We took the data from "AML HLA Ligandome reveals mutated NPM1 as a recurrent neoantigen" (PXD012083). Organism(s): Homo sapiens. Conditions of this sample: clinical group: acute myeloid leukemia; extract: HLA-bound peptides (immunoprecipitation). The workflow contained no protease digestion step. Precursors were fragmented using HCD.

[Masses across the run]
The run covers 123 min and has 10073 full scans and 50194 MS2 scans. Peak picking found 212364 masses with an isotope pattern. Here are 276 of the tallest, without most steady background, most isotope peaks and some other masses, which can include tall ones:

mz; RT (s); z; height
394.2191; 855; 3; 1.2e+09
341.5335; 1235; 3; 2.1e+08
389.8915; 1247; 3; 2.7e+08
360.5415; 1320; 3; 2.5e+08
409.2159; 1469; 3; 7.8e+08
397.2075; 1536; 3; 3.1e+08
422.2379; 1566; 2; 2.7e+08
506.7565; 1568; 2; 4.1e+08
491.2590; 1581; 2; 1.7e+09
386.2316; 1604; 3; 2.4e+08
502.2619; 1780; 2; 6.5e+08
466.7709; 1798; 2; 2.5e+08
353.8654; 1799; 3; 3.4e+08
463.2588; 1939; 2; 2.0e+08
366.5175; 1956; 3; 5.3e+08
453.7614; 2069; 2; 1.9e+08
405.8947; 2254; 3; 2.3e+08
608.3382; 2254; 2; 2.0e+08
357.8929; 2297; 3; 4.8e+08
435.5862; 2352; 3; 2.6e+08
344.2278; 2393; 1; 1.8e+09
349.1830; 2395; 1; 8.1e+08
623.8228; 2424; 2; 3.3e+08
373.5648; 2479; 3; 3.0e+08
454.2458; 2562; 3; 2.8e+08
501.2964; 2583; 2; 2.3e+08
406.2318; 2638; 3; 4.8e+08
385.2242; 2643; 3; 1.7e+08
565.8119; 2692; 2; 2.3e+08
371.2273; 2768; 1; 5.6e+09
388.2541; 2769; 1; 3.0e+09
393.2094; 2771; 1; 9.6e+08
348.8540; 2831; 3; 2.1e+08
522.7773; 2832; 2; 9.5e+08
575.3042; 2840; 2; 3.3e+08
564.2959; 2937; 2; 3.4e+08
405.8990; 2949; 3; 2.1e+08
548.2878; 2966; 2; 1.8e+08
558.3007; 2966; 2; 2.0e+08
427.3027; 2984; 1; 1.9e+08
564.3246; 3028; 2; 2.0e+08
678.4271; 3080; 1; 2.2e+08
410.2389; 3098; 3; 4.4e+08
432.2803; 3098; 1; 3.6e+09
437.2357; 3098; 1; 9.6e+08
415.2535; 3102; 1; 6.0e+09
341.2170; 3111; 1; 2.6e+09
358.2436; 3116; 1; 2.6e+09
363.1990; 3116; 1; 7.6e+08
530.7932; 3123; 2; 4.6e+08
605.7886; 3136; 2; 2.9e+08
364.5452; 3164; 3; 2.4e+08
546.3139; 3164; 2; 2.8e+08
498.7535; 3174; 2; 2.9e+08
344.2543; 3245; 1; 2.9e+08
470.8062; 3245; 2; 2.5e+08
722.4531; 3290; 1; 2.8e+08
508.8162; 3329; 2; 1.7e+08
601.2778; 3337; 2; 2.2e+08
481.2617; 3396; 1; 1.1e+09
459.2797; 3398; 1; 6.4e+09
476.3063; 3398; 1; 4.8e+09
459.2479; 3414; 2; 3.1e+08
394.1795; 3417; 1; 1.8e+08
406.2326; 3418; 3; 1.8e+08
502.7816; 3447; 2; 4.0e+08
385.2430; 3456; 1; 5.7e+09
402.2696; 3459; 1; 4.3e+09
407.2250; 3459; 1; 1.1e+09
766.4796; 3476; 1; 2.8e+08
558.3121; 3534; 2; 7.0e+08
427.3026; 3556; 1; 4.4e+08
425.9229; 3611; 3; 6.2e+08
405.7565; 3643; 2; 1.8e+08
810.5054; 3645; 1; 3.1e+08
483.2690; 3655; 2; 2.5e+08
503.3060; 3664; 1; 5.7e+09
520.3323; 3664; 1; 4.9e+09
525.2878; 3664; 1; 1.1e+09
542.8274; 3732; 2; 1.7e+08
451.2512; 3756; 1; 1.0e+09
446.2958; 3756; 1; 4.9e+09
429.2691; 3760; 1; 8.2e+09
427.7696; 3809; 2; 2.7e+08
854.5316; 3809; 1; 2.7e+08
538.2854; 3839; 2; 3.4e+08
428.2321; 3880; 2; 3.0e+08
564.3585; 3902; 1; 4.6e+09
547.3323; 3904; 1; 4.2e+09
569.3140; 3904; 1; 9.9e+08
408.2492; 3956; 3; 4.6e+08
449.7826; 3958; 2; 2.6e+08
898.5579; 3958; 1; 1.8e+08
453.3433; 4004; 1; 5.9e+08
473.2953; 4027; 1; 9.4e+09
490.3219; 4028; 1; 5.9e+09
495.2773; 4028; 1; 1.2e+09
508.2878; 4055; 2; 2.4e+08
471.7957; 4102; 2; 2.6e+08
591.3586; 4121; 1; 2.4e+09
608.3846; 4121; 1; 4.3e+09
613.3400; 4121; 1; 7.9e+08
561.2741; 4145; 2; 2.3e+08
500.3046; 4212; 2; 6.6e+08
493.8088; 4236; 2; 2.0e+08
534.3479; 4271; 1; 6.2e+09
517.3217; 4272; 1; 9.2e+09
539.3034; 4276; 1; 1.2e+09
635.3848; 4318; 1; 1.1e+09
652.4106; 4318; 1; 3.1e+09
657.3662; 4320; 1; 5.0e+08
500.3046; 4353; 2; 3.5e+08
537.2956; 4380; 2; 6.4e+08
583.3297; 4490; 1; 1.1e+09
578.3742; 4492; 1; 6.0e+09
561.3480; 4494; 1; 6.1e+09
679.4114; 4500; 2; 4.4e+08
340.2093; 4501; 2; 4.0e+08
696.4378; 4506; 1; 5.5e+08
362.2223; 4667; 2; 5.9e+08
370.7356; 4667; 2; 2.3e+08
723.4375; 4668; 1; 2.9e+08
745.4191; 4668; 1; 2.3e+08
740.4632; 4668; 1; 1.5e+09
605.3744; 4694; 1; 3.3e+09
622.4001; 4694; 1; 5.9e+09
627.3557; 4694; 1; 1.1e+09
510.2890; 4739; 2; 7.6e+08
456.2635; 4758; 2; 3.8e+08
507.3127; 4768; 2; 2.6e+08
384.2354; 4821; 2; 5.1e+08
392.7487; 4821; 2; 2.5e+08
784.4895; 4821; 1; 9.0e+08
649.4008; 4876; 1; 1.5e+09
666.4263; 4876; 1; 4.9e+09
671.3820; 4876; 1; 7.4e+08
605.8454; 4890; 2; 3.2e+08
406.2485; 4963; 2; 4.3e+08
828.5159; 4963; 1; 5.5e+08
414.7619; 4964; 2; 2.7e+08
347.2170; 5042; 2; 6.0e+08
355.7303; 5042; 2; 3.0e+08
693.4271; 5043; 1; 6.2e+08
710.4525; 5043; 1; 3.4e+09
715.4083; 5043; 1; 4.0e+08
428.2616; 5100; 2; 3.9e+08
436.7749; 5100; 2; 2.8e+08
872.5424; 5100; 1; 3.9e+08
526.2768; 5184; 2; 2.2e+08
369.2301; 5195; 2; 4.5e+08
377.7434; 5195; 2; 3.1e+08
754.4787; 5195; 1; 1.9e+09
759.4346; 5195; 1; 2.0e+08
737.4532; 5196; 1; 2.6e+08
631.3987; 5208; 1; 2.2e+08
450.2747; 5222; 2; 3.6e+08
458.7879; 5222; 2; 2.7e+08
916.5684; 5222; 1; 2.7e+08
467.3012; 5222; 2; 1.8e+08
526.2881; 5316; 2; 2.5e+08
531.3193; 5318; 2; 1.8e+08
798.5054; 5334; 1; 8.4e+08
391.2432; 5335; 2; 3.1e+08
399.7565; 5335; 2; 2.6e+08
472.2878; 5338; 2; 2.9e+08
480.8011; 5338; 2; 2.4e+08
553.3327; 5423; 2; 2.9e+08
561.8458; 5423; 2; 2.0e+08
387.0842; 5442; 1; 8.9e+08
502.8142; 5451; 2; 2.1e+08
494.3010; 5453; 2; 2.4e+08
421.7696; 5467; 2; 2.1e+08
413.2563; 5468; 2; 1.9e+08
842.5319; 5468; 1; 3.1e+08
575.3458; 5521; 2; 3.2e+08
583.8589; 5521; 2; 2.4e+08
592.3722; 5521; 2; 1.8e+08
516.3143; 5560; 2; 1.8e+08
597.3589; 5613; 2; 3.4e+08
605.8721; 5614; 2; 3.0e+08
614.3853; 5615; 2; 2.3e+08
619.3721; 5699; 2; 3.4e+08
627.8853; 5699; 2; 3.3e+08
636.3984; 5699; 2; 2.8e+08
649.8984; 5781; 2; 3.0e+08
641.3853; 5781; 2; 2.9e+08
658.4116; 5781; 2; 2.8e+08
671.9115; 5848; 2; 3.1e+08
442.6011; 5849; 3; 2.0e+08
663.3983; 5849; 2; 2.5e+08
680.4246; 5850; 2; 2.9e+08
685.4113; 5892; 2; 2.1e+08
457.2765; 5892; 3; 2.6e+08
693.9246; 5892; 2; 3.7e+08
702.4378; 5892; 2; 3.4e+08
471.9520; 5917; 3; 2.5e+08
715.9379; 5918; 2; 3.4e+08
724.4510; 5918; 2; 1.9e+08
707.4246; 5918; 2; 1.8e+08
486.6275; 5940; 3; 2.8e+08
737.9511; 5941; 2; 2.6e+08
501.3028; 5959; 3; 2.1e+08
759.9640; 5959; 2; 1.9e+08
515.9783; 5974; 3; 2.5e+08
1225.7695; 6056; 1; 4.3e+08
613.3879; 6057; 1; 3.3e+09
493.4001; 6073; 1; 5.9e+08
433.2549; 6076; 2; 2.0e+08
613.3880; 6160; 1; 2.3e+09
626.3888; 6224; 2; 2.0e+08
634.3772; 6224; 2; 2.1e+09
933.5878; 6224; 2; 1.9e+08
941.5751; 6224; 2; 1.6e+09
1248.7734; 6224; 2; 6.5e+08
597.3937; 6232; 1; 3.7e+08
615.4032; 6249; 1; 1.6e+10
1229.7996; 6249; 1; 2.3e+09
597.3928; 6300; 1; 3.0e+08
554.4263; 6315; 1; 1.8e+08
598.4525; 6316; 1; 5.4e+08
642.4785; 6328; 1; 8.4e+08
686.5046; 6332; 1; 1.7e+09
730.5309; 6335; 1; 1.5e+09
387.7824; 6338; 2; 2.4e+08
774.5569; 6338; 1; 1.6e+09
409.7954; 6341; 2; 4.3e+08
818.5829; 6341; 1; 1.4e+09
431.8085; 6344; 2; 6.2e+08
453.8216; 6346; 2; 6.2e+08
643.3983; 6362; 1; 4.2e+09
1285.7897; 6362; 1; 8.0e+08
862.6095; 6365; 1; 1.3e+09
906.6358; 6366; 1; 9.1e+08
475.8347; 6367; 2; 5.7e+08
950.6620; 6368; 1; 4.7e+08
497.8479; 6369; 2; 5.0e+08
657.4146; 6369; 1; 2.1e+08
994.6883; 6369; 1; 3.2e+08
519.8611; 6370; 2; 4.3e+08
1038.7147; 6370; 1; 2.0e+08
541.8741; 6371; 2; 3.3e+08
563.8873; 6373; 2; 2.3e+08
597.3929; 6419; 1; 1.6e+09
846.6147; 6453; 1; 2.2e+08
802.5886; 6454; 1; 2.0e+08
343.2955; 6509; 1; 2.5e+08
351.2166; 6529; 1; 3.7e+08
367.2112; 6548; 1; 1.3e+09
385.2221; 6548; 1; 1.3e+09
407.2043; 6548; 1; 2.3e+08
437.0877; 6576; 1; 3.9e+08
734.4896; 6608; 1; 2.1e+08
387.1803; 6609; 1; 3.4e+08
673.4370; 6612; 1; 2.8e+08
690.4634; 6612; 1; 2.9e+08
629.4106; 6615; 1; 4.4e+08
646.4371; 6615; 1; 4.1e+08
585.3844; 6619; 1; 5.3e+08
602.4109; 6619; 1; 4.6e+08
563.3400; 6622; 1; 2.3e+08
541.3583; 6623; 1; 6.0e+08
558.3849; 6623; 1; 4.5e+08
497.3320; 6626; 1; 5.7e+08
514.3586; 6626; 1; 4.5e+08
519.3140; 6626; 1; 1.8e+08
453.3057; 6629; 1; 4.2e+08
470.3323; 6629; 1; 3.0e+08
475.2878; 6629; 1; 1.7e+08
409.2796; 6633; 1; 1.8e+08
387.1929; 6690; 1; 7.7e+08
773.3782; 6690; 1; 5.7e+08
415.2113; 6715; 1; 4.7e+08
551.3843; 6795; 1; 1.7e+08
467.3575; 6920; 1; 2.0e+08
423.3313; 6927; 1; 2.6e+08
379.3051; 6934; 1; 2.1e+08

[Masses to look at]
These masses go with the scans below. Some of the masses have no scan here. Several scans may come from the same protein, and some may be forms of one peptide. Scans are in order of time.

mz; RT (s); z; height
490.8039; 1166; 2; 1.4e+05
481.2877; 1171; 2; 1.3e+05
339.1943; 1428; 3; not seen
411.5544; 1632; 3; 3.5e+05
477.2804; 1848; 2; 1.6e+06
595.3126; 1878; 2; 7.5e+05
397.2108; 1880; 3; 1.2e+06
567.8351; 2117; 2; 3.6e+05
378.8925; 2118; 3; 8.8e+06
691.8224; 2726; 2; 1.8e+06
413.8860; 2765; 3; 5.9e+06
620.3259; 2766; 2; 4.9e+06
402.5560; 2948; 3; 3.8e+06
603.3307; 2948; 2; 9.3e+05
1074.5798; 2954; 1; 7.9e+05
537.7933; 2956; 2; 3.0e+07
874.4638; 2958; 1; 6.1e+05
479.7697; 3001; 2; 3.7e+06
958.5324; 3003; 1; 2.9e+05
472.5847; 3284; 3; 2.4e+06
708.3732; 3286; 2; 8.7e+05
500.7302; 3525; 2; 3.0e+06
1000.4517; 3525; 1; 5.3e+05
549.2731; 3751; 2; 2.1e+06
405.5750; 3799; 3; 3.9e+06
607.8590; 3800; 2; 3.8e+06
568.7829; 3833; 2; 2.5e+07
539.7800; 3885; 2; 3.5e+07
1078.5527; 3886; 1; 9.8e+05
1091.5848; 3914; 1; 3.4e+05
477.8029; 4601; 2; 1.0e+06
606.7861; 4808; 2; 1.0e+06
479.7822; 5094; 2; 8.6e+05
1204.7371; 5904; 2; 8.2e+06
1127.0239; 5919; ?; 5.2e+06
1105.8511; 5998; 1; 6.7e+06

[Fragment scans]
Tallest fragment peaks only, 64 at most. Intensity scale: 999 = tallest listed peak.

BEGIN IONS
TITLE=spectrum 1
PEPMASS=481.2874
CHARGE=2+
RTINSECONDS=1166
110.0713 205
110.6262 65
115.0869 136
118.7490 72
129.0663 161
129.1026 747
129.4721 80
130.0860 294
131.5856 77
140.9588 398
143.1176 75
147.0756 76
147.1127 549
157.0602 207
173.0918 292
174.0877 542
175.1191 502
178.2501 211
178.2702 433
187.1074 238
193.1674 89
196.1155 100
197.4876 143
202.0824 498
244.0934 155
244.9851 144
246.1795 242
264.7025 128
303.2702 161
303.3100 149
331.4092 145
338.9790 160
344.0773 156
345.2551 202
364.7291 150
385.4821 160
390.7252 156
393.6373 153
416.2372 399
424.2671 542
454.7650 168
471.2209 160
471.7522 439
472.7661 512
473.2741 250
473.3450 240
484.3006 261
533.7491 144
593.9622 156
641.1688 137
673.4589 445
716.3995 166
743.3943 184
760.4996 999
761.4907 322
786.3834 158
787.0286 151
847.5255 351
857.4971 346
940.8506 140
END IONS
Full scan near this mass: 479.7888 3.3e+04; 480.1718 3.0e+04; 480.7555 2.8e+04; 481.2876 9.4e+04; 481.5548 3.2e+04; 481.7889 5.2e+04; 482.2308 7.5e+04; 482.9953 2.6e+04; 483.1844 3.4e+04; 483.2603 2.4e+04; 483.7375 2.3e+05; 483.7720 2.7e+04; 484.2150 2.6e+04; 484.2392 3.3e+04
Peptide call: NSSSIKVVK
Probability: 99%
Alternative assignments: none
Peak identities: 129.1026 is y1-18 | 130.0860 is y1-17 | 147.1127 is y1 | 174.0877 is a2 | 202.0824 is b2 | 246.1795 is y2 | 345.2551 is y3 | 424.2671 is y8^2 | 471.2209 is b5-18 | 472.7661 is precursor-17^2 | 473.3450 is y4 | 673.4589 is y6 | 716.3995 is b7 | 760.4996 is y7 | 847.5255 is y8

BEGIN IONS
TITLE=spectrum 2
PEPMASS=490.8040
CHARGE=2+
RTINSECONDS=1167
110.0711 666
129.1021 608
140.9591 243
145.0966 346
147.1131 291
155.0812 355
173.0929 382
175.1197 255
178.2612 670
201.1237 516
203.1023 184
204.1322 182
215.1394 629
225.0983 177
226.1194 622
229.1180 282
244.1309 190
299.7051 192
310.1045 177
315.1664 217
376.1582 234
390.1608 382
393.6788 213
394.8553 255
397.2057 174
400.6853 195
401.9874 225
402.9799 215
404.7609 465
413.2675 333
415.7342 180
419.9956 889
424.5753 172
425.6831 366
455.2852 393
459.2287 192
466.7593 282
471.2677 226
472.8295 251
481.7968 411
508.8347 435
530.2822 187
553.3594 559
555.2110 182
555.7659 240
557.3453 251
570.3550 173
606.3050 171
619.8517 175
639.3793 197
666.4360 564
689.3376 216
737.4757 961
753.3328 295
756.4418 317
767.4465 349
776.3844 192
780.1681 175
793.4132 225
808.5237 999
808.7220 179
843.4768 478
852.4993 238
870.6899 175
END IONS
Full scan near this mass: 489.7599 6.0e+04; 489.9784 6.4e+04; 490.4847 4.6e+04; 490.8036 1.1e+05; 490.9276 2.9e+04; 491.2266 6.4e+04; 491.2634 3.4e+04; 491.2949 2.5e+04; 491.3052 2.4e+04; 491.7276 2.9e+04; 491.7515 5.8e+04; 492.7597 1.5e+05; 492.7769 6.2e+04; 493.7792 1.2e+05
Peptide call: ATAALLRHK
Probability: 99%
Alternative assignments: none
Peak identities: 110.0711 is immonium H | 129.1021 is y1-18 | 145.0966 is a2 | 147.1131 is y1 | 155.0812 is b2-18 | 173.0929 is b2 | 226.1194 is b3-18 | 244.1309 is b3 | 315.1664 is b4 | 404.7609 is y7^2 | 455.2852 is y8^2 | 481.7968 is precursor-18^2 | 553.3594 is y4 | 666.4360 is y5 | 737.4757 is y6 | 808.5237 is y7

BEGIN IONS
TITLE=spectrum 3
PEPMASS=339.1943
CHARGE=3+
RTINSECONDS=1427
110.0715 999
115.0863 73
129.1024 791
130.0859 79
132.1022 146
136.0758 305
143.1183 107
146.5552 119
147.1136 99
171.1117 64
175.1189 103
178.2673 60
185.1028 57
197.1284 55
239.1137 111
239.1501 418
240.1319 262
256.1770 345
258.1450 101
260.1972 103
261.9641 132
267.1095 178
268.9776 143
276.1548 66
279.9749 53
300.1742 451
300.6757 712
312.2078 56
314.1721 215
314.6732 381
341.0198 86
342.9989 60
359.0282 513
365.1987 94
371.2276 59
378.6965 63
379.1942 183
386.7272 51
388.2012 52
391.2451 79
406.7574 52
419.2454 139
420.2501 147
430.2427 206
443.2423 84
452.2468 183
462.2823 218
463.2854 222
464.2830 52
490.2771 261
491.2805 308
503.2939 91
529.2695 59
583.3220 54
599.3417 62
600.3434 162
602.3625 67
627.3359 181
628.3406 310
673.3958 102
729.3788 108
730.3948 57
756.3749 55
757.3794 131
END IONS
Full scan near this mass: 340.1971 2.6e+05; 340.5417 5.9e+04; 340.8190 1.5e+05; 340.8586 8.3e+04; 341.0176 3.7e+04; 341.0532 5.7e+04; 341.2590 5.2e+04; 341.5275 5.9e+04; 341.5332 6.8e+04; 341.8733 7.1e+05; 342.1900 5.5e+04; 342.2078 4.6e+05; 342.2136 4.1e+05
Peptide call: RIYGHEIK
Probability: 98%
Alternative assignments: none
Peak identities: 110.0715 is immonium H | 129.1024 is y1-18 | 130.0859 is y1-17 | 136.0758 is immonium Y | 147.1136 is y1 | 260.1972 is y2 | 314.1721 is b5^2 | 371.2276 is y3-18 | 378.6965 is b6^2 | 430.2427 is y7^2 | 462.2823 is a4 | 490.2771 is b4 | 583.3220 is y5 | 599.3417 is a5 | 627.3359 is b5 | 756.3749 is b6

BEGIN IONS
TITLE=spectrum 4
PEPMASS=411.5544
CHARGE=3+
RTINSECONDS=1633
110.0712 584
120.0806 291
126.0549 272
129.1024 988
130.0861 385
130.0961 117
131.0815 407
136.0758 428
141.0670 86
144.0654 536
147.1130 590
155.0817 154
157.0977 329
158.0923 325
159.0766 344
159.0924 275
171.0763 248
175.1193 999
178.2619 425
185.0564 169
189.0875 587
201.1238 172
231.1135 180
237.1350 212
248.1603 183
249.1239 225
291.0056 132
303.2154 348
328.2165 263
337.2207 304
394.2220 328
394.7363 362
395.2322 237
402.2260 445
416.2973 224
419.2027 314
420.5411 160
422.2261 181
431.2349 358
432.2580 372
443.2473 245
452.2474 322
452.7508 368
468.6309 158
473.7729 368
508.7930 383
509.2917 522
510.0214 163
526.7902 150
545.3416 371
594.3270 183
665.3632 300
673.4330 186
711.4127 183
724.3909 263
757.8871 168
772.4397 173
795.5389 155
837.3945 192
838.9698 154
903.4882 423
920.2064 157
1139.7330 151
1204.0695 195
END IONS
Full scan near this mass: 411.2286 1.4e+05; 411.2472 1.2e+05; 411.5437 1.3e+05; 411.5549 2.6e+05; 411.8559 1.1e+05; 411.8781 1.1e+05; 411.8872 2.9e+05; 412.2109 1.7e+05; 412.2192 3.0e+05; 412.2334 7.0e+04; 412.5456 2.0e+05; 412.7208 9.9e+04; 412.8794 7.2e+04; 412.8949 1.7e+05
Peptide call: DTIDDEKLRK
Probability: 98%
Alternative assignments: none
Peak identities: 129.1024 is y1-18 | 130.0861 is y1-17 | 147.1130 is y1 | 189.0875 is a2 | 303.2154 is y2 | 328.2165 is y5-18^2 | 337.2207 is y5^2 | 394.7363 is y6^2 | 416.2973 is y3 | 443.2473 is y7-18^2 | 452.2474 is y7^2 | 452.7508 is y7^2+i | 508.7930 is y8^2 | 673.4330 is y5 | 903.4882 is y7

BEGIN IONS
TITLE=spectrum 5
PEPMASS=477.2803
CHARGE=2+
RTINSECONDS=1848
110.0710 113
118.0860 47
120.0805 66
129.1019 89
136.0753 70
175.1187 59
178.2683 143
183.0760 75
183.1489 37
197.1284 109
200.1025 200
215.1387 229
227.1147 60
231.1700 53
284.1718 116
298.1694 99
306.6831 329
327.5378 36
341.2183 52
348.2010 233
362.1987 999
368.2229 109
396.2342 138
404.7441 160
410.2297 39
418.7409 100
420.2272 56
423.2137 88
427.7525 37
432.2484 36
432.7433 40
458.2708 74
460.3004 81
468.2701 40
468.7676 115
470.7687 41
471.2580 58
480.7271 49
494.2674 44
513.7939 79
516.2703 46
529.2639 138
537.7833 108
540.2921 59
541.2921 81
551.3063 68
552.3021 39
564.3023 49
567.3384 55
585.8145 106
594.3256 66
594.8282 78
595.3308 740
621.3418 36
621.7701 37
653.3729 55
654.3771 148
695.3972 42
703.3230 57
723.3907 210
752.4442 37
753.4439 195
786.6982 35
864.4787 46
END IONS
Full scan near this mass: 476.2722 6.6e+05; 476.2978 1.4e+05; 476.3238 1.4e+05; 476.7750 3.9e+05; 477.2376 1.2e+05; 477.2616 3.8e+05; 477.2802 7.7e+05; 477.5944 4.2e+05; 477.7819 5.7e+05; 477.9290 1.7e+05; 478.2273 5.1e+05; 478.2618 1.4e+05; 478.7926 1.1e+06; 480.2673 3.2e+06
Peptide call: no confident match

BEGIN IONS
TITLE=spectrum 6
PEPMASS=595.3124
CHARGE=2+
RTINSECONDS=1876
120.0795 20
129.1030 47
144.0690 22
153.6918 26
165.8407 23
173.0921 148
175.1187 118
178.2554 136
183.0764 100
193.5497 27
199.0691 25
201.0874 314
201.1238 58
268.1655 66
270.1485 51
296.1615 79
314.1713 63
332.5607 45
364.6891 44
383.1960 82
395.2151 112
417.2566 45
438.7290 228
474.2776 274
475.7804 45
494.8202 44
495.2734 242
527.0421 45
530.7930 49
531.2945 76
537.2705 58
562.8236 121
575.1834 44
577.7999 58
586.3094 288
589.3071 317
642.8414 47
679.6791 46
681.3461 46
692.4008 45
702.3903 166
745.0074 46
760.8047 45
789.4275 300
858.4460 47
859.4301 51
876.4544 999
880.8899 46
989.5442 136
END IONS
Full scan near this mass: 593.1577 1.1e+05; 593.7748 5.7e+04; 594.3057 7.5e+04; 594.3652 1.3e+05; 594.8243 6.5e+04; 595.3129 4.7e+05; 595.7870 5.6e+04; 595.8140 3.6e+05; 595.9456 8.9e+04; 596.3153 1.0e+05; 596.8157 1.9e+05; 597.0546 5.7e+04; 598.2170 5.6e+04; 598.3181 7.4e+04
Peptide call: EAISSLDGKNR
Probability: 99%
Alternative assignments: none
Peak identities: 173.0921 is a2 | 175.1187 is y1 | 183.0764 is b2-18 | 201.0874 is b2 | 201.1238 is int IS | 296.1615 is b3-18 | 314.1713 is b3 | 383.1960 is b4-18 | 395.2151 is y7^2 | 417.2566 is y3 | 438.7290 is y8^2 | 474.2776 is y4 | 495.2734 is y9^2 | 530.7930 is y10^2 | 586.3094 is precursor-18^2 | 589.3071 is y5 | 702.3903 is y6 | 789.4275 is y7 | 858.4460 is y8-18 | 859.4301 is y8-17 | 876.4544 is y8 | 989.5442 is y9

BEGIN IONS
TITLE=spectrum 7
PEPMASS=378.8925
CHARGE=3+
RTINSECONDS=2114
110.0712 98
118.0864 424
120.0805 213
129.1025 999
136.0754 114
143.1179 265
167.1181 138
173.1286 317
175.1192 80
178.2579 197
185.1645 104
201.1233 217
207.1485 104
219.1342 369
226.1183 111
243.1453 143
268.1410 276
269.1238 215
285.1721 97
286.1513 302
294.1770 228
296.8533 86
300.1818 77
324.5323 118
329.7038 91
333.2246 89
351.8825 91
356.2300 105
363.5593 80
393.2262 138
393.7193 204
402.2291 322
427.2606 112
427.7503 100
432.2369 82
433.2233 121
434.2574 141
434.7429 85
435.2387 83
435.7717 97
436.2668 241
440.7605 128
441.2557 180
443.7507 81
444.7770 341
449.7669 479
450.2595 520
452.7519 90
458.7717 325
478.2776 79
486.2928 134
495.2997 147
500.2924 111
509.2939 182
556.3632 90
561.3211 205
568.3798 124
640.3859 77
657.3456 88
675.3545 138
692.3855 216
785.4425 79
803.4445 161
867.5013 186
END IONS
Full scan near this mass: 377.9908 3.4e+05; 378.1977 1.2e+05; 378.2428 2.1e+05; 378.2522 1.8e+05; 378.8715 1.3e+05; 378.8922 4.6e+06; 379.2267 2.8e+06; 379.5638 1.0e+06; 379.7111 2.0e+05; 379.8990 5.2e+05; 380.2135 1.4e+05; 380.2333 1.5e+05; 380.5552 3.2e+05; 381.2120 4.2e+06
Peptide call: ERFKNKITV
Probability: 99%
Alternative assignments: none
Peak identities: 118.0864 is y1 | 120.0805 is immonium F | 201.1233 is y2-18 | 219.1342 is y2 | 243.1453 is int KN | 268.1410 is b2-18 | 269.1238 is b2-17 | 286.1513 is b2 | 356.2300 is int NKI | 393.2262 is b6-18^2 | 393.7193 is b6-17^2 | 402.2291 is b6^2 | 433.2233 is b3 | 449.7669 is b7-18^2 | 450.2595 is b7-17^2 | 458.7717 is b7^2 | 500.2924 is b8-18^2 | 509.2939 is b8^2 | 561.3211 is b4 | 657.3456 is b5-18 | 675.3545 is b5 | 785.4425 is b6-18 | 803.4445 is b6

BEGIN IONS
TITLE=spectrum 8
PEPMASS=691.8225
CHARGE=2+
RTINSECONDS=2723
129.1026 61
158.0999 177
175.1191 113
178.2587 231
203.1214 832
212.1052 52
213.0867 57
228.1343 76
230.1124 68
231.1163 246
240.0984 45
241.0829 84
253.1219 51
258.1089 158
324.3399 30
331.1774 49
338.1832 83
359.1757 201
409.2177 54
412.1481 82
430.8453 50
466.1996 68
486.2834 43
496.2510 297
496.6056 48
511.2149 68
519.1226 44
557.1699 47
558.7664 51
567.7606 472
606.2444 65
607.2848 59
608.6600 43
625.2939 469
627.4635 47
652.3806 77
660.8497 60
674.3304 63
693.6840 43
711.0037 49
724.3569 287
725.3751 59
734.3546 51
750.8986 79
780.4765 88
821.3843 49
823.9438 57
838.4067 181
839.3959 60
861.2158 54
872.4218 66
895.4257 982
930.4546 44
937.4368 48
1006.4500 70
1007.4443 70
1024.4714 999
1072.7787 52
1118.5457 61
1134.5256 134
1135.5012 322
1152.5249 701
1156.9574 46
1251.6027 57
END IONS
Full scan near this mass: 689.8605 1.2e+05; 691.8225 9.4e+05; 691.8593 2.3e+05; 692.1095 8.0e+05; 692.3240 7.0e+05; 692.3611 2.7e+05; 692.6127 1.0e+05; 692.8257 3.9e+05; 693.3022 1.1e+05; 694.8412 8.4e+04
Peptide call: MVQEGNVESAYR
Probability: 99%
Alternative assignments: none
Peak identities: 175.1191 is y1 | 203.1214 is a2 | 228.1343 is int VQ | 230.1124 is int QE-28 | 231.1163 is b2 | 240.0984 is int QE-18 | 258.1089 is int QE | 331.1774 is a3 | 338.1832 is y2 | 359.1757 is b3 | 409.2177 is y3 | 496.2510 is y4 | 567.7606 is y10-18^2 | 607.2848 is y5-18 | 625.2939 is y5 | 724.3569 is y6 | 821.3843 is y7-17 | 838.4067 is y7 | 895.4257 is y8 | 1006.4500 is y9-18 | 1007.4443 is y9-17 | 1024.4714 is y9 | 1134.5256 is y10-18 | 1135.5012 is y10-17 | 1152.5249 is y10 | 1251.6027 is y11

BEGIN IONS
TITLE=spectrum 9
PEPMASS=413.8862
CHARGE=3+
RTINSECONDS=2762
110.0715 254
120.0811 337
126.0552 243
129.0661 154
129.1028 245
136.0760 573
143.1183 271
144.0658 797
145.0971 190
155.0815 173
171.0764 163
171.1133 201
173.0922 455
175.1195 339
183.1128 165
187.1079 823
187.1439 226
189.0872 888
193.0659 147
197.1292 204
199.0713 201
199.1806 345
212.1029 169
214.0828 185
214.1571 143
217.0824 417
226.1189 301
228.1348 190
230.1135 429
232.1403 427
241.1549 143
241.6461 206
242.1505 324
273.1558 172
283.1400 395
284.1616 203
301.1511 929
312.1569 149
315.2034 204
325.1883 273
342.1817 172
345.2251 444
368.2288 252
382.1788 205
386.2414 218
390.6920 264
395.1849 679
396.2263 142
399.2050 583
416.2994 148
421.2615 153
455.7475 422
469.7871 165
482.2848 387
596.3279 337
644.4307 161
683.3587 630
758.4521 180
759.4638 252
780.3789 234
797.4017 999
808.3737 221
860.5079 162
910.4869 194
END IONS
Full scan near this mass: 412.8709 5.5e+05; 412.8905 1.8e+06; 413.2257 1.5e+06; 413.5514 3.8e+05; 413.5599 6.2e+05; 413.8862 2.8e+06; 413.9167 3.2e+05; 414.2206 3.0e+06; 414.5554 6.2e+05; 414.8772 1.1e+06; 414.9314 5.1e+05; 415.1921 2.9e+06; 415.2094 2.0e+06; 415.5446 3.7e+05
Peptide call: DTILNSNHIGR
Probability: 99%
Alternative assignments: none
Peak identities: 110.0715 is immonium H | 175.1195 is y1 | 189.0872 is a2 | 199.0713 is b2-18 | 217.0824 is b2 | 232.1403 is y2 | 241.6461 is y4^2 | 312.1569 is b3-18 | 342.1817 is y6^2 | 345.2251 is y3 | 390.6920 is y7-17^2 | 399.2050 is y7^2 | 455.7475 is y8^2 | 482.2848 is y4 | 596.3279 is y5 | 683.3587 is y6 | 780.3789 is y7-17 | 797.4017 is y7 | 910.4869 is y8

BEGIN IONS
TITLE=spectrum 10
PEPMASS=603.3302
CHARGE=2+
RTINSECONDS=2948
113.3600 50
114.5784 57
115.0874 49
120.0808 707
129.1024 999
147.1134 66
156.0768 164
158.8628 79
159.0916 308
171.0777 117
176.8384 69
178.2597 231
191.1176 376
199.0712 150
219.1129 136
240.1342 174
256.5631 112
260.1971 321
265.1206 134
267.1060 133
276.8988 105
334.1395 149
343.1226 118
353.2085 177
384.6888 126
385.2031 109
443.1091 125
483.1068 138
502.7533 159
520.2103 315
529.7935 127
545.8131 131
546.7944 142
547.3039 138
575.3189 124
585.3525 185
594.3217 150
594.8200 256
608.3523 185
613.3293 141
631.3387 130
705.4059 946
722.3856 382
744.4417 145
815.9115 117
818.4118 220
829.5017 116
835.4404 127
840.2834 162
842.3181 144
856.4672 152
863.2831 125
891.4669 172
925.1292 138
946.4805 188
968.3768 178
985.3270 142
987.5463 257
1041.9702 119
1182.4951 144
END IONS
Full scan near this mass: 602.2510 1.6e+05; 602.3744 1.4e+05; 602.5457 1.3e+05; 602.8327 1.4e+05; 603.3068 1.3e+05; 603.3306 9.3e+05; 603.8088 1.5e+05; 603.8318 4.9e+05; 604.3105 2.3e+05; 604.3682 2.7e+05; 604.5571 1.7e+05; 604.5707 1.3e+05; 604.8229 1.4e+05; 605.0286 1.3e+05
Peptide call: FADKLNEQKL
Probability: 99%
Alternative assignments: none
Peak identities: 120.0808 is immonium F | 191.1176 is a2 | 219.1129 is b2 | 260.1971 is y2 | 334.1395 is b3 | 529.7935 is y9^2 | 575.3189 is b5 | 594.3217 is precursor-18^2 | 594.8200 is precursor-17^2 | 613.3293 is y5-18 | 631.3387 is y5 | 818.4118 is b7 | 987.5463 is y8

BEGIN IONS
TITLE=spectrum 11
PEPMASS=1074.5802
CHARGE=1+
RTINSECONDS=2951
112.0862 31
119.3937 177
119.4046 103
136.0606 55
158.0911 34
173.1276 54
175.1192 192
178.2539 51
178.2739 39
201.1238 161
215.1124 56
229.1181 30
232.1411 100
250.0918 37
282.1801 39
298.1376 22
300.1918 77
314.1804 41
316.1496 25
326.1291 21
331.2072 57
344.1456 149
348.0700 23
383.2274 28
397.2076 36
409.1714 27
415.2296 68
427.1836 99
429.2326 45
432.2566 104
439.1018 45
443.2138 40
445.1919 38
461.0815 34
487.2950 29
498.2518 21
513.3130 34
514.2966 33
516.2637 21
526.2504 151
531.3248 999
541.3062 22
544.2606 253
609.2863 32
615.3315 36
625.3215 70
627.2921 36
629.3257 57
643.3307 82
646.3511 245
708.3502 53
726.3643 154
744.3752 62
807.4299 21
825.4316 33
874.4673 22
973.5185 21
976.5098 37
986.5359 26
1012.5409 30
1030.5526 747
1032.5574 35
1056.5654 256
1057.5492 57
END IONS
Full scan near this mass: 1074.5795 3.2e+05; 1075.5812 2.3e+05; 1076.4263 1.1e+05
Peptide call: TVVEDVTVGR
Probability: 99%
Alternative assignments: none
Peak identities: 112.0862 is immonium R-17 | 173.1276 is a2 | 175.1192 is y1 | 201.1238 is b2 | 229.1181 is int VE | 232.1411 is y2 | 298.1376 is int DVT-18 | 300.1918 is b3 | 316.1496 is int DVT | 331.2072 is y3 | 344.1456 is int VED | 429.2326 is b4 | 432.2566 is y4 | 443.2138 is int VVED | 445.1919 is int EDVT | 513.3130 is y5-18 | 514.2966 is y5-17 | 516.2637 is a5 | 526.2504 is b5-18 | 531.3248 is y5 | 544.2606 is b5 | 615.3315 is a6 | 625.3215 is b6-18 | 629.3257 is y6-17 | 643.3307 is b6 | 646.3511 is y6 | 726.3643 is b7-18 | 744.3752 is b7 | 825.4316 is b8-18 | 874.4673 is y8 | 1056.5654 is precursor-18 | 1057.5492 is precursor-17

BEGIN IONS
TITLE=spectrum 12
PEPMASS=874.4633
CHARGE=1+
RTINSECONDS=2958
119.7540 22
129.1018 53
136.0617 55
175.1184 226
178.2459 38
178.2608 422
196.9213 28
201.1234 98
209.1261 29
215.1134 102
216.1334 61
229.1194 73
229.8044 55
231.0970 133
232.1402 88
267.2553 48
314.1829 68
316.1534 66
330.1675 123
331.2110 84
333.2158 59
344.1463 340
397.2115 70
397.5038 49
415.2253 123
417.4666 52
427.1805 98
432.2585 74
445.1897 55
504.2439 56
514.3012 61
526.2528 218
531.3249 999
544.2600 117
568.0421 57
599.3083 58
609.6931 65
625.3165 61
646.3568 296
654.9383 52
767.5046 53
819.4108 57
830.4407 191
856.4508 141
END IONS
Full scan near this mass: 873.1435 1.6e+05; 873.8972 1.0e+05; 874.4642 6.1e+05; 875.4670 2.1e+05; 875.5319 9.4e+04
Compared with scan 11, the neutral mass is about 200.12 Da lighter. The peaks in common include scan 11's y1, y2, y3, y4, y5 and y6. Moved by the same mass: scan 11's b4 to 229.1194 (b2 here), b5 to 344.1463 (b3 here), b7 to 544.2600 (b5 here).
Peptide call: VEDVTVGR
Probability: 99%
Alternative assignments: none
Peak identities: 175.1184 is y1 | 201.1234 is a2 | 229.1194 is b2 | 232.1402 is y2 | 316.1534 is a3 | 331.2110 is y3 | 344.1463 is b3 | 415.2253 is y4-17 | 432.2585 is y4 | 514.3012 is y5-17 | 526.2528 is b5-18 | 531.3249 is y5 | 544.2600 is b5 | 625.3165 is b6-18 | 646.3568 is y6 | 856.4508 is precursor-18

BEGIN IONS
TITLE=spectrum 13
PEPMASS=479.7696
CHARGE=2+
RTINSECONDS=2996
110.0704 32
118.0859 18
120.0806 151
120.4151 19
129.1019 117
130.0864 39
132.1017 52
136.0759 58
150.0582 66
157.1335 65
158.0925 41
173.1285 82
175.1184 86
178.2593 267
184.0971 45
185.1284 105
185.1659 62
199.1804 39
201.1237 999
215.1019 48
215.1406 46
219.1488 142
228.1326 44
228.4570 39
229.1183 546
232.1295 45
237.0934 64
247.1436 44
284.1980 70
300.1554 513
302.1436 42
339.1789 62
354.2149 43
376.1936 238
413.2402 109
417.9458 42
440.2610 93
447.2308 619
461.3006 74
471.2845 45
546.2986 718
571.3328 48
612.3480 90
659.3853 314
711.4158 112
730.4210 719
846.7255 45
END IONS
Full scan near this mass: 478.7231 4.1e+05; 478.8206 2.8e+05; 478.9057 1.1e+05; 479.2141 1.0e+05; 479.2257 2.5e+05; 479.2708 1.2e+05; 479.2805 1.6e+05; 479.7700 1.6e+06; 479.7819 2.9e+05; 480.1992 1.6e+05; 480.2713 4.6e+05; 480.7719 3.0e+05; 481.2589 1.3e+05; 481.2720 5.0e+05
Peptide call: DIALVAGGSR
Probability: 99%
Alternative assignments: none
Peak identities: 157.1335 is int IA-28 | 158.0925 is y1-17 | 175.1184 is y1 | 185.1284 is int IA | 201.1237 is a2 | 228.1326 is int VAG | 229.1183 is b2 | 284.1980 is int ALV | 300.1554 is b3 | 302.1436 is y3-17 | 376.1936 is y4 | 413.2402 is b4 | 447.2308 is y5 | 546.2986 is y6 | 659.3853 is y7 | 730.4210 is y8

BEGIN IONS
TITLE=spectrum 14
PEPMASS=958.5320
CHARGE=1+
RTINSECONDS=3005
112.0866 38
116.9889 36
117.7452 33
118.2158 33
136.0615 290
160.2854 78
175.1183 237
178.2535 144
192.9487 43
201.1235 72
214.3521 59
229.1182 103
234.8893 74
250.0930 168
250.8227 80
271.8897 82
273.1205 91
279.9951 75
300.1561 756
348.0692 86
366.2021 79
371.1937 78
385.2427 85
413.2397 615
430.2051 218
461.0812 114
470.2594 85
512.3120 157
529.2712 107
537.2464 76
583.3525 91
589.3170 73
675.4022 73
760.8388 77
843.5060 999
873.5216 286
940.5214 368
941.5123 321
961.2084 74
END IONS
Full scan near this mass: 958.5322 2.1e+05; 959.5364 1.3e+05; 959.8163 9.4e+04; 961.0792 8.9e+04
Same neutral mass as scan 13, at another charge and at about the same time. The peaks in common include that scan's b2, b3, b4 and y1.
Peptide call: DIALVAGGSR
Probability: 99%
Alternative assignments: none
Peak identities: 112.0866 is immonium R-17 | 175.1183 is y1 | 201.1235 is a2 | 229.1182 is b2 | 273.1205 is int AGGS | 300.1561 is b3 | 385.2427 is a4 | 413.2397 is b4 | 430.2051 is y5-17 | 512.3120 is b5 | 529.2712 is y6-17 | 583.3525 is b6 | 843.5060 is y9 | 940.5214 is precursor-18 | 941.5123 is precursor-17

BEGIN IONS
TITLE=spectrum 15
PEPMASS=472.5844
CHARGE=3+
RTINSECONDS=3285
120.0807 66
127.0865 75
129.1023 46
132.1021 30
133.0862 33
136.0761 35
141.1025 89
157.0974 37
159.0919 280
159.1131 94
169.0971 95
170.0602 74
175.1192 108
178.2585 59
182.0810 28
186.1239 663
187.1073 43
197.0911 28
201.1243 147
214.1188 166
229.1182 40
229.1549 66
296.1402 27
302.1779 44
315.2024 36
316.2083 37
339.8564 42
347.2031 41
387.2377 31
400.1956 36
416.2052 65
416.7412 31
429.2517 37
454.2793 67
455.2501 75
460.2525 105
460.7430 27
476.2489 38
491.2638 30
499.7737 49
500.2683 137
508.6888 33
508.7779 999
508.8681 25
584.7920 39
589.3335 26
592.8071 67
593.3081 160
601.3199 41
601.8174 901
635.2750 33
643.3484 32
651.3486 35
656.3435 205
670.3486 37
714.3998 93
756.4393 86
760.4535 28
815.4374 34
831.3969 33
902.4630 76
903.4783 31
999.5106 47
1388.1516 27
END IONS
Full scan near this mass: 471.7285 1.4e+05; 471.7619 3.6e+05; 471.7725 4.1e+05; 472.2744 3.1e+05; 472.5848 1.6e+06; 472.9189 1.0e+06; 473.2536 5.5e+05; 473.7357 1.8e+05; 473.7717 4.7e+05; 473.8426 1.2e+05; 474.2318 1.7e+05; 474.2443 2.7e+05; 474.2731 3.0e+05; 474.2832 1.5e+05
Peptide call: NVWPSSRLEATR
Probability: 99%
Alternative assignments: none
Peak identities: 159.0919 is immonium W | 175.1192 is y1 | 186.1239 is a2 | 197.0911 is b2-17 | 214.1188 is b2 | 347.2031 is y3 | 400.1956 is b3 | 416.7412 is y7^2 | 460.2525 is y8^2 | 476.2489 is y4 | 499.7737 is y9-18^2 | 500.2683 is y9-17^2 | 508.7779 is y9^2 | 589.3335 is y5 | 592.8071 is y10-18^2 | 593.3081 is y10-17^2 | 601.8174 is y10^2 | 651.3486 is y11^2 | 670.3486 is int PSSRLE | 815.4374 is y7-17 | 902.4630 is y8-17 | 999.5106 is y9-17

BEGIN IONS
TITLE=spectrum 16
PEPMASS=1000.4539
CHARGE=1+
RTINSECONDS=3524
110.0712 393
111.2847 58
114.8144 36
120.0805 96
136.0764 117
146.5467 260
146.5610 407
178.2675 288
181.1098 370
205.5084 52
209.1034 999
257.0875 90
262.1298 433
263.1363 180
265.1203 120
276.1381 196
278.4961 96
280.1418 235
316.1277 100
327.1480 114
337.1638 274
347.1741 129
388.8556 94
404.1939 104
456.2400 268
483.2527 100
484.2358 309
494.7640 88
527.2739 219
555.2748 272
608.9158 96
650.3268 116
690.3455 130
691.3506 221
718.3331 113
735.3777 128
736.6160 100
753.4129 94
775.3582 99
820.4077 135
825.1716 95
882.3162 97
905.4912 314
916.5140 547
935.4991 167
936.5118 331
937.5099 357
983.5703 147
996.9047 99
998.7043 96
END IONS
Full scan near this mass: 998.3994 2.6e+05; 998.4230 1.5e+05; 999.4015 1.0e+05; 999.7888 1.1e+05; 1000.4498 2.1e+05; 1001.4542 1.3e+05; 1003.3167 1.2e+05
Peptide call: HAAGFAYTY
Probability: 99%
Alternative assignments: none
Peak identities: 110.0712 is immonium H | 120.0805 is immonium F | 136.0764 is immonium Y | 181.1098 is a2 | 209.1034 is b2 | 265.1203 is y2-18 | 276.1381 is int AGF | 280.1418 is b3 | 337.1638 is b4 | 347.1741 is int AAGF | 456.2400 is a5 | 484.2358 is b5 | 527.2739 is a6 | 555.2748 is b6 | 718.3331 is b7

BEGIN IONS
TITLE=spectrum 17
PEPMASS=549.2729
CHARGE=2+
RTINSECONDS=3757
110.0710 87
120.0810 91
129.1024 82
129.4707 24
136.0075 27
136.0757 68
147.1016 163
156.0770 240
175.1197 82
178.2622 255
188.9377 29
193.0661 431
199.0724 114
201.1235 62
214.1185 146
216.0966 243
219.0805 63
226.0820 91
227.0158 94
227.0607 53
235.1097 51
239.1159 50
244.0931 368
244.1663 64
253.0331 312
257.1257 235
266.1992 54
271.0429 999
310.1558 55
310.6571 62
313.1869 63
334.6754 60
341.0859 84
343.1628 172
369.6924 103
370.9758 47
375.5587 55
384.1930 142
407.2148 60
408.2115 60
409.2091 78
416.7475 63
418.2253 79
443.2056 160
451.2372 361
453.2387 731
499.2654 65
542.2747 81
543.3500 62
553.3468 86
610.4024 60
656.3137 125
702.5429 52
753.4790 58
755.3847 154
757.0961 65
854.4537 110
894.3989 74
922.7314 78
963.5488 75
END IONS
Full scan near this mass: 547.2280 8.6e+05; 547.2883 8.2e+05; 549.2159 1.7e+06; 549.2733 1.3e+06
Peptide call: NEVVNVWTH
Probability: 99%
Alternative assignments: none
Peak identities: 110.0710 is immonium H | 156.0770 is y1 | 216.0966 is a2 | 226.0820 is b2-18 | 239.1159 is y2-18 | 244.0931 is b2 | 257.1257 is y2 | 313.1869 is int VVN | 343.1628 is b3 | 443.2056 is y3 | 499.2654 is int VNVW | 542.2747 is y4 | 656.3137 is y5 | 755.3847 is y6 | 854.4537 is y7

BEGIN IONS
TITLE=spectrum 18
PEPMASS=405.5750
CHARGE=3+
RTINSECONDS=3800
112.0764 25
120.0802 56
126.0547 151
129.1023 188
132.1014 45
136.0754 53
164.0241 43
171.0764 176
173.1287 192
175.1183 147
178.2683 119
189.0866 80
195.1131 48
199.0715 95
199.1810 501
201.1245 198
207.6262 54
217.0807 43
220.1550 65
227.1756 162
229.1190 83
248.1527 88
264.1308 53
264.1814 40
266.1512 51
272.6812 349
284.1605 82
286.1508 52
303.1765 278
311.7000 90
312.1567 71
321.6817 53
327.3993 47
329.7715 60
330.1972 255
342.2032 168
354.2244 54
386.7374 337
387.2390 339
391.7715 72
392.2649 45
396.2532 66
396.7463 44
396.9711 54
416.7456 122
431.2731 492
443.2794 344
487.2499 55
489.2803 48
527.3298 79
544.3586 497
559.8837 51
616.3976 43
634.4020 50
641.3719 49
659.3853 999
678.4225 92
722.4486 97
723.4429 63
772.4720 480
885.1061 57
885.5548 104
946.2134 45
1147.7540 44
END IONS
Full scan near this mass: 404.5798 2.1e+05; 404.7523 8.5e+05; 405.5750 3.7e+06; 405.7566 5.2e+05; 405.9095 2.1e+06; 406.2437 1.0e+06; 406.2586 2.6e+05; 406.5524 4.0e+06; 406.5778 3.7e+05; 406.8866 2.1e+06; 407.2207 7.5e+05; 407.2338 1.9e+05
Peptide call: ESILLDIKQR
Probability: 99%
Alternative assignments: none
Peak identities: 173.1287 is int SI-28 | 175.1183 is y1 | 189.0866 is a2 | 199.0715 is b2-18 | 199.1810 is int IL-28 | 201.1245 is int SI | 207.6262 is y3-17^2 | 217.0807 is b2 | 227.1756 is int IL | 229.1190 is int LD | 272.6812 is y4^2 | 286.1508 is y2-17 | 303.1765 is y2 | 312.1567 is b3-18 | 321.6817 is y5-17^2 | 330.1972 is y5^2 | 342.2032 is int LLD | 386.7374 is y6^2 | 387.2390 is y6^2+i | 431.2731 is y3 | 443.2794 is y7^2 | 527.3298 is y4-17 | 544.3586 is y4 | 641.3719 is y5-18 | 659.3853 is y5 | 772.4720 is y6 | 885.5548 is y7

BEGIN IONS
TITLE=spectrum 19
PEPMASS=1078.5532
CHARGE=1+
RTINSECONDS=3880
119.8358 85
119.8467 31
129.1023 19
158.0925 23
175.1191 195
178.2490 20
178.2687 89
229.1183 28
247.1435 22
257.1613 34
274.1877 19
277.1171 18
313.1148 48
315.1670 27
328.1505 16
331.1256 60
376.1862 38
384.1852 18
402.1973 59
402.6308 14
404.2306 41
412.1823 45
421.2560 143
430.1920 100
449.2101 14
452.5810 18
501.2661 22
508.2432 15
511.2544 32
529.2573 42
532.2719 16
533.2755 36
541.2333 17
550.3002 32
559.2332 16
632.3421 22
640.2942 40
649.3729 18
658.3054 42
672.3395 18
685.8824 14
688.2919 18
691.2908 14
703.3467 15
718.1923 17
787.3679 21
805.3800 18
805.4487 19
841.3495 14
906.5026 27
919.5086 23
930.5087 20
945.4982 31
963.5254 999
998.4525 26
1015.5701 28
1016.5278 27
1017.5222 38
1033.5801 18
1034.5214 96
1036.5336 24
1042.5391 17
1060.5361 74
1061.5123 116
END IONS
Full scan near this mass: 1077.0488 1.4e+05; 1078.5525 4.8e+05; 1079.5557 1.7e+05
Peptide call: DGTGVVEFVR
Probability: 99%
Alternative assignments: none
Peak identities: 175.1191 is y1 | 229.1183 is int VE | 247.1435 is int FV | 274.1877 is y2 | 277.1171 is int EF | 315.1670 is int GTGV | 331.1256 is b4 | 376.1862 is int VEF | 402.1973 is a5 | 412.1823 is b5-18 | 421.2560 is y3 | 430.1920 is b5 | 501.2661 is a6 | 511.2544 is b6-18 | 529.2573 is b6 | 550.3002 is y4 | 632.3421 is y5-17 | 640.2942 is b7-18 | 649.3729 is y5 | 658.3054 is b7 | 787.3679 is b8-18 | 805.3800 is b8 | 805.4487 is y7 | 906.5026 is y8 | 963.5254 is y9 | 1060.5361 is precursor-18 | 1061.5123 is precursor-17

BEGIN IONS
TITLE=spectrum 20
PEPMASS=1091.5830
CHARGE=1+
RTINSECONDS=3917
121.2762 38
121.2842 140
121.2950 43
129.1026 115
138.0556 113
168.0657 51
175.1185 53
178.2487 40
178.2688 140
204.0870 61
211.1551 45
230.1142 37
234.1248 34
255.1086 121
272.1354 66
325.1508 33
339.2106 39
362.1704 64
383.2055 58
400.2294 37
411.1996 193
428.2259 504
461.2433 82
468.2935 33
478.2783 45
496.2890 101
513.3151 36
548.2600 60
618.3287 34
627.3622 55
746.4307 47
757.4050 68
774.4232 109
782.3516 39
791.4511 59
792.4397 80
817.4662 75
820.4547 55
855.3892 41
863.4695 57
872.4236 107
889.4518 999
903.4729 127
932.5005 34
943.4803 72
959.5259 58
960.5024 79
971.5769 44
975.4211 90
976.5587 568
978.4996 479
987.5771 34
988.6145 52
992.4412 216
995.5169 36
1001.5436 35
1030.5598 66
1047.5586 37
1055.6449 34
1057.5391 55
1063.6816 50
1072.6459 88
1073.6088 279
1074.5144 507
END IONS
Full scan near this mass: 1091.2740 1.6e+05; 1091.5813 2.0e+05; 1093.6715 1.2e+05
Peptide call: DRKINFDAL
Probability: 99%
Alternative assignments: none
Peak identities: 272.1354 is b2 | 400.2294 is b3 | 496.2890 is b4-17 | 513.3151 is b4 | 627.3622 is b5 | 746.4307 is a6 | 757.4050 is b6-17 | 774.4232 is b6 | 820.4547 is y7 | 872.4236 is b7-17 | 889.4518 is b7 | 932.5005 is a8 | 959.5259 is y8-17 | 960.5024 is b8 | 976.5587 is y8

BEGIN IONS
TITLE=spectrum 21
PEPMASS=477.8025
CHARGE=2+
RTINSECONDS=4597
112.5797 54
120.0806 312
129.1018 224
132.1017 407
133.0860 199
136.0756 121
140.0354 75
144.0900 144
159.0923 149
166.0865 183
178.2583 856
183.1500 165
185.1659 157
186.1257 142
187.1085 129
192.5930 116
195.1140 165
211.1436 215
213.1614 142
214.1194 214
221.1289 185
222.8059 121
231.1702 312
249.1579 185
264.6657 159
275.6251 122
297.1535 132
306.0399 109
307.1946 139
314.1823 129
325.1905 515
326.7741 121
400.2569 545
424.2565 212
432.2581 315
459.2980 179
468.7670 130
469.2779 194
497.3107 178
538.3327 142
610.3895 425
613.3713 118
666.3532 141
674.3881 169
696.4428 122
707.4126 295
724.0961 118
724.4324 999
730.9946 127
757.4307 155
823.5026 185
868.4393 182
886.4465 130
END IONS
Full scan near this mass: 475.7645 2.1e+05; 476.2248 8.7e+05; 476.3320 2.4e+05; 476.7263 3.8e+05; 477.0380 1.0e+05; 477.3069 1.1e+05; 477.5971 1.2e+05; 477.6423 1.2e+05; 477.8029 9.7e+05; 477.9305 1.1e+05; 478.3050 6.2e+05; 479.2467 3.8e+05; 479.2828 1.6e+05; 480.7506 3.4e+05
Peptide call: KTGIPLNVL
Probability: 90%
Alternative assignments: none
Peak identities: 132.1017 is y1 | 213.1614 is y2-18 | 231.1702 is y2 | 249.1579 is b5^2 | 400.2569 is b4 | 424.2565 is int PLNV | 497.3107 is b5 | 610.3895 is b6 | 696.4428 is a7 | 707.4126 is b7-17 | 724.4324 is b7 | 823.5026 is b8

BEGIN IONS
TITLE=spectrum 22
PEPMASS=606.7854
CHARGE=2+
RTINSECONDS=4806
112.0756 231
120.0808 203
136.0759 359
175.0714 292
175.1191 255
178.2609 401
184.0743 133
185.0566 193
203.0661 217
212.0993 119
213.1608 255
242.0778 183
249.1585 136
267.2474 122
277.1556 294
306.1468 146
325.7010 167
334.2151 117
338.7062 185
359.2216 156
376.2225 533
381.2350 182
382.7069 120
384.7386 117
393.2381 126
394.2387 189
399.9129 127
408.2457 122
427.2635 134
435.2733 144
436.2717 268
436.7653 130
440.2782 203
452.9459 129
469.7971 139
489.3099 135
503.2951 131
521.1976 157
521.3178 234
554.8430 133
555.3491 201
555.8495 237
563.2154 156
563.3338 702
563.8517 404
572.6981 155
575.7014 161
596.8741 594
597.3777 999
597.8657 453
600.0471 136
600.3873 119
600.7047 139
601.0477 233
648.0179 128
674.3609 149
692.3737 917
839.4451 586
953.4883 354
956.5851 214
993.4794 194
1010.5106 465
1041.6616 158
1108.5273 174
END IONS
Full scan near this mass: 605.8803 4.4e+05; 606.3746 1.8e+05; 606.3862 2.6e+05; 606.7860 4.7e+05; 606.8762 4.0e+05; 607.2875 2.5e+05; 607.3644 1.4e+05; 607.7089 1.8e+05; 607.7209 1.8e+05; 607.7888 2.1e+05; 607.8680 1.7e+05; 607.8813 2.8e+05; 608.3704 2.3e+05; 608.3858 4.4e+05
Peptide call: DSGNFEQFLR
Probability: 99%
Alternative assignments: none
Peak identities: 120.0808 is immonium F | 175.0714 is a2 | 175.1191 is y1 | 185.0566 is b2-18 | 203.0661 is b2 | 242.0778 is b3-18 | 435.2733 is y3 | 521.1976 is b5 | 563.3338 is y4 | 674.3609 is y5-18 | 692.3737 is y5 | 839.4451 is y6 | 953.4883 is y7 | 993.4794 is y8-17 | 1010.5106 is y8

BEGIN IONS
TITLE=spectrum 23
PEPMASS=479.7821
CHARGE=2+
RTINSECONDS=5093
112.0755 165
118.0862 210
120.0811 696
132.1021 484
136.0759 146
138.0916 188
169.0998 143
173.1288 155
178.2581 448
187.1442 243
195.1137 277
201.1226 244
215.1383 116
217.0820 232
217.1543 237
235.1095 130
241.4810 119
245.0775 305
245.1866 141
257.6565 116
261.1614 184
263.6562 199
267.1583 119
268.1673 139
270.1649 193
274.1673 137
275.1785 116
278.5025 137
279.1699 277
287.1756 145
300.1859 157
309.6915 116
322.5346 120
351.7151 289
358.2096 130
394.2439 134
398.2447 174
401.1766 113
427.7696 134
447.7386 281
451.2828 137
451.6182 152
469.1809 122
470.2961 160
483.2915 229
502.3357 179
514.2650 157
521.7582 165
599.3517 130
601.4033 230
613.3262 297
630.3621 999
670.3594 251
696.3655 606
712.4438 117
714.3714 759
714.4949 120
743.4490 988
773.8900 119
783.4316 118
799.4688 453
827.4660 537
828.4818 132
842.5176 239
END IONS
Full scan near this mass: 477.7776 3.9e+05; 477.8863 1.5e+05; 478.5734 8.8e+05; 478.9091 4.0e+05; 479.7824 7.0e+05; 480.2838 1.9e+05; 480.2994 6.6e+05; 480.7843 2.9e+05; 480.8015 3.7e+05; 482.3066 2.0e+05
Peptide call: DERLVTLL
Probability: 70%
Alternative assignments: DELRTVLL, probability 25%
Peak identities under the best match: 132.1021 is y1 | 217.0820 is a2 | 245.0775 is b2 | 245.1866 is y2 | 401.1766 is b3 | 514.2650 is b4 | 613.3262 is b5 | 696.3655 is b6-18 | 714.3714 is b6 | 714.4949 is y6 | 799.4688 is a7 | 827.4660 is b7

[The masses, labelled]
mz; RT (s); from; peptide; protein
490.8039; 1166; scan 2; ATAALLRHK; PAQR8
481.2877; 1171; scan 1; NSSSIKVVK; FAM111A
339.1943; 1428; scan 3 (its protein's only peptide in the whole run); RIYGHEIK; OTOGL (rests on one peptide)
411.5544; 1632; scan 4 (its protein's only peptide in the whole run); DTIDDEKLRK; PABPC4 (rests on one peptide)
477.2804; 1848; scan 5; unknown; -
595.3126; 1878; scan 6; EAISSLDGKNR; UTP14A
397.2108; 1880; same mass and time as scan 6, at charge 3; EAISSLDGKNR; UTP14A
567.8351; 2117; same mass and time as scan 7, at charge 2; ERFKNKITV; RPL22L1
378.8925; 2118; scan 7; ERFKNKITV; RPL22L1
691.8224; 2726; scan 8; MVQEGNVESAYR; MRPS21
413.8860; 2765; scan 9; DTILNSNHIGR; MRPL2
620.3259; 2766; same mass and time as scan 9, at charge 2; DTILNSNHIGR; MRPL2
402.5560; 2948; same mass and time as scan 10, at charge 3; FADKLNEQKL; ATP5PB
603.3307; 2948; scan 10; FADKLNEQKL; ATP5PB
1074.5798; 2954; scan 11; TVVEDVTVGR; ZFYVE21
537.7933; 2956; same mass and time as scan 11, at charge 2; TVVEDVTVGR; ZFYVE21
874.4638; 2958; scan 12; VEDVTVGR; ZFYVE21
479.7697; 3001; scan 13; DIALVAGGSR; MRPL2
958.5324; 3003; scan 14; DIALVAGGSR; MRPL2
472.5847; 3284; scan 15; NVWPSSRLEATR; SEC23A (or a close relative)
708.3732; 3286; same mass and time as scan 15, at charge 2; NVWPSSRLEATR; SEC23A (or a close relative)
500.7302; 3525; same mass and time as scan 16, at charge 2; HAAGFAYTY; FAM111A
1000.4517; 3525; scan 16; HAAGFAYTY; FAM111A
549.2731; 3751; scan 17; NEVVNVWTH; PAQR8
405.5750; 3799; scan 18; ESILLDIKQR; FAM111A
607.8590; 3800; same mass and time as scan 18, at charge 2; ESILLDIKQR; FAM111A
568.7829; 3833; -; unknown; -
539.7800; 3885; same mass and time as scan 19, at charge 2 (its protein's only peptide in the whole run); DGTGVVEFVR; SRSF1 (rests on one peptide)
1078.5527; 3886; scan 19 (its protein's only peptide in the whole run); DGTGVVEFVR; SRSF1 (rests on one peptide)
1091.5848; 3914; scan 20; DRKINFDAL; TMBIM6
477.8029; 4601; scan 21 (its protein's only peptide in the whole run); KTGIPLNVL; LTV1 (rests on one peptide)
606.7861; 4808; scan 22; DSGNFEQFLR; RPL22L1
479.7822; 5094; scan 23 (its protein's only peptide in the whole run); DERLVTLL (uncertain); CRLF3, if the peptide is right (rests on one peptide)
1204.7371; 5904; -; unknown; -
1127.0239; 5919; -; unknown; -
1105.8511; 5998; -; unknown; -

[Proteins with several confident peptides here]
- Scans 1, 16 and 18: 3 peptides of Serine protease FAM111A (FAM111A, Q96PZ2). These scans cover residues 340-348, 556-564 and 579-588 of its 611 residues.
- Scans 2 and 17: 2 peptides of Membrane progestin receptor beta (PAQR8, Q8TEZ7). These scans cover residues 74-82 and 336-344 of its 354 residues.
- Scans 7 and 22: 2 peptides of Ribosomal protein eL22-like (RPL22L1, Q6P5R6). These scans cover residues 30-39 and 58-66 of its 122 residues.
- Scans 9, 13 and 14: 2 peptides of Large ribosomal subunit protein uL2m (MRPL2, Q5T653). These scans cover residues 138-147 and 161-171 of its 305 residues.
- Scans 11 and 12: 2 peptides of Zinc finger FYVE domain-containing protein 21 (ZFYVE21, Q9BQ24). These scans cover residues 202-211 of its 234 residues.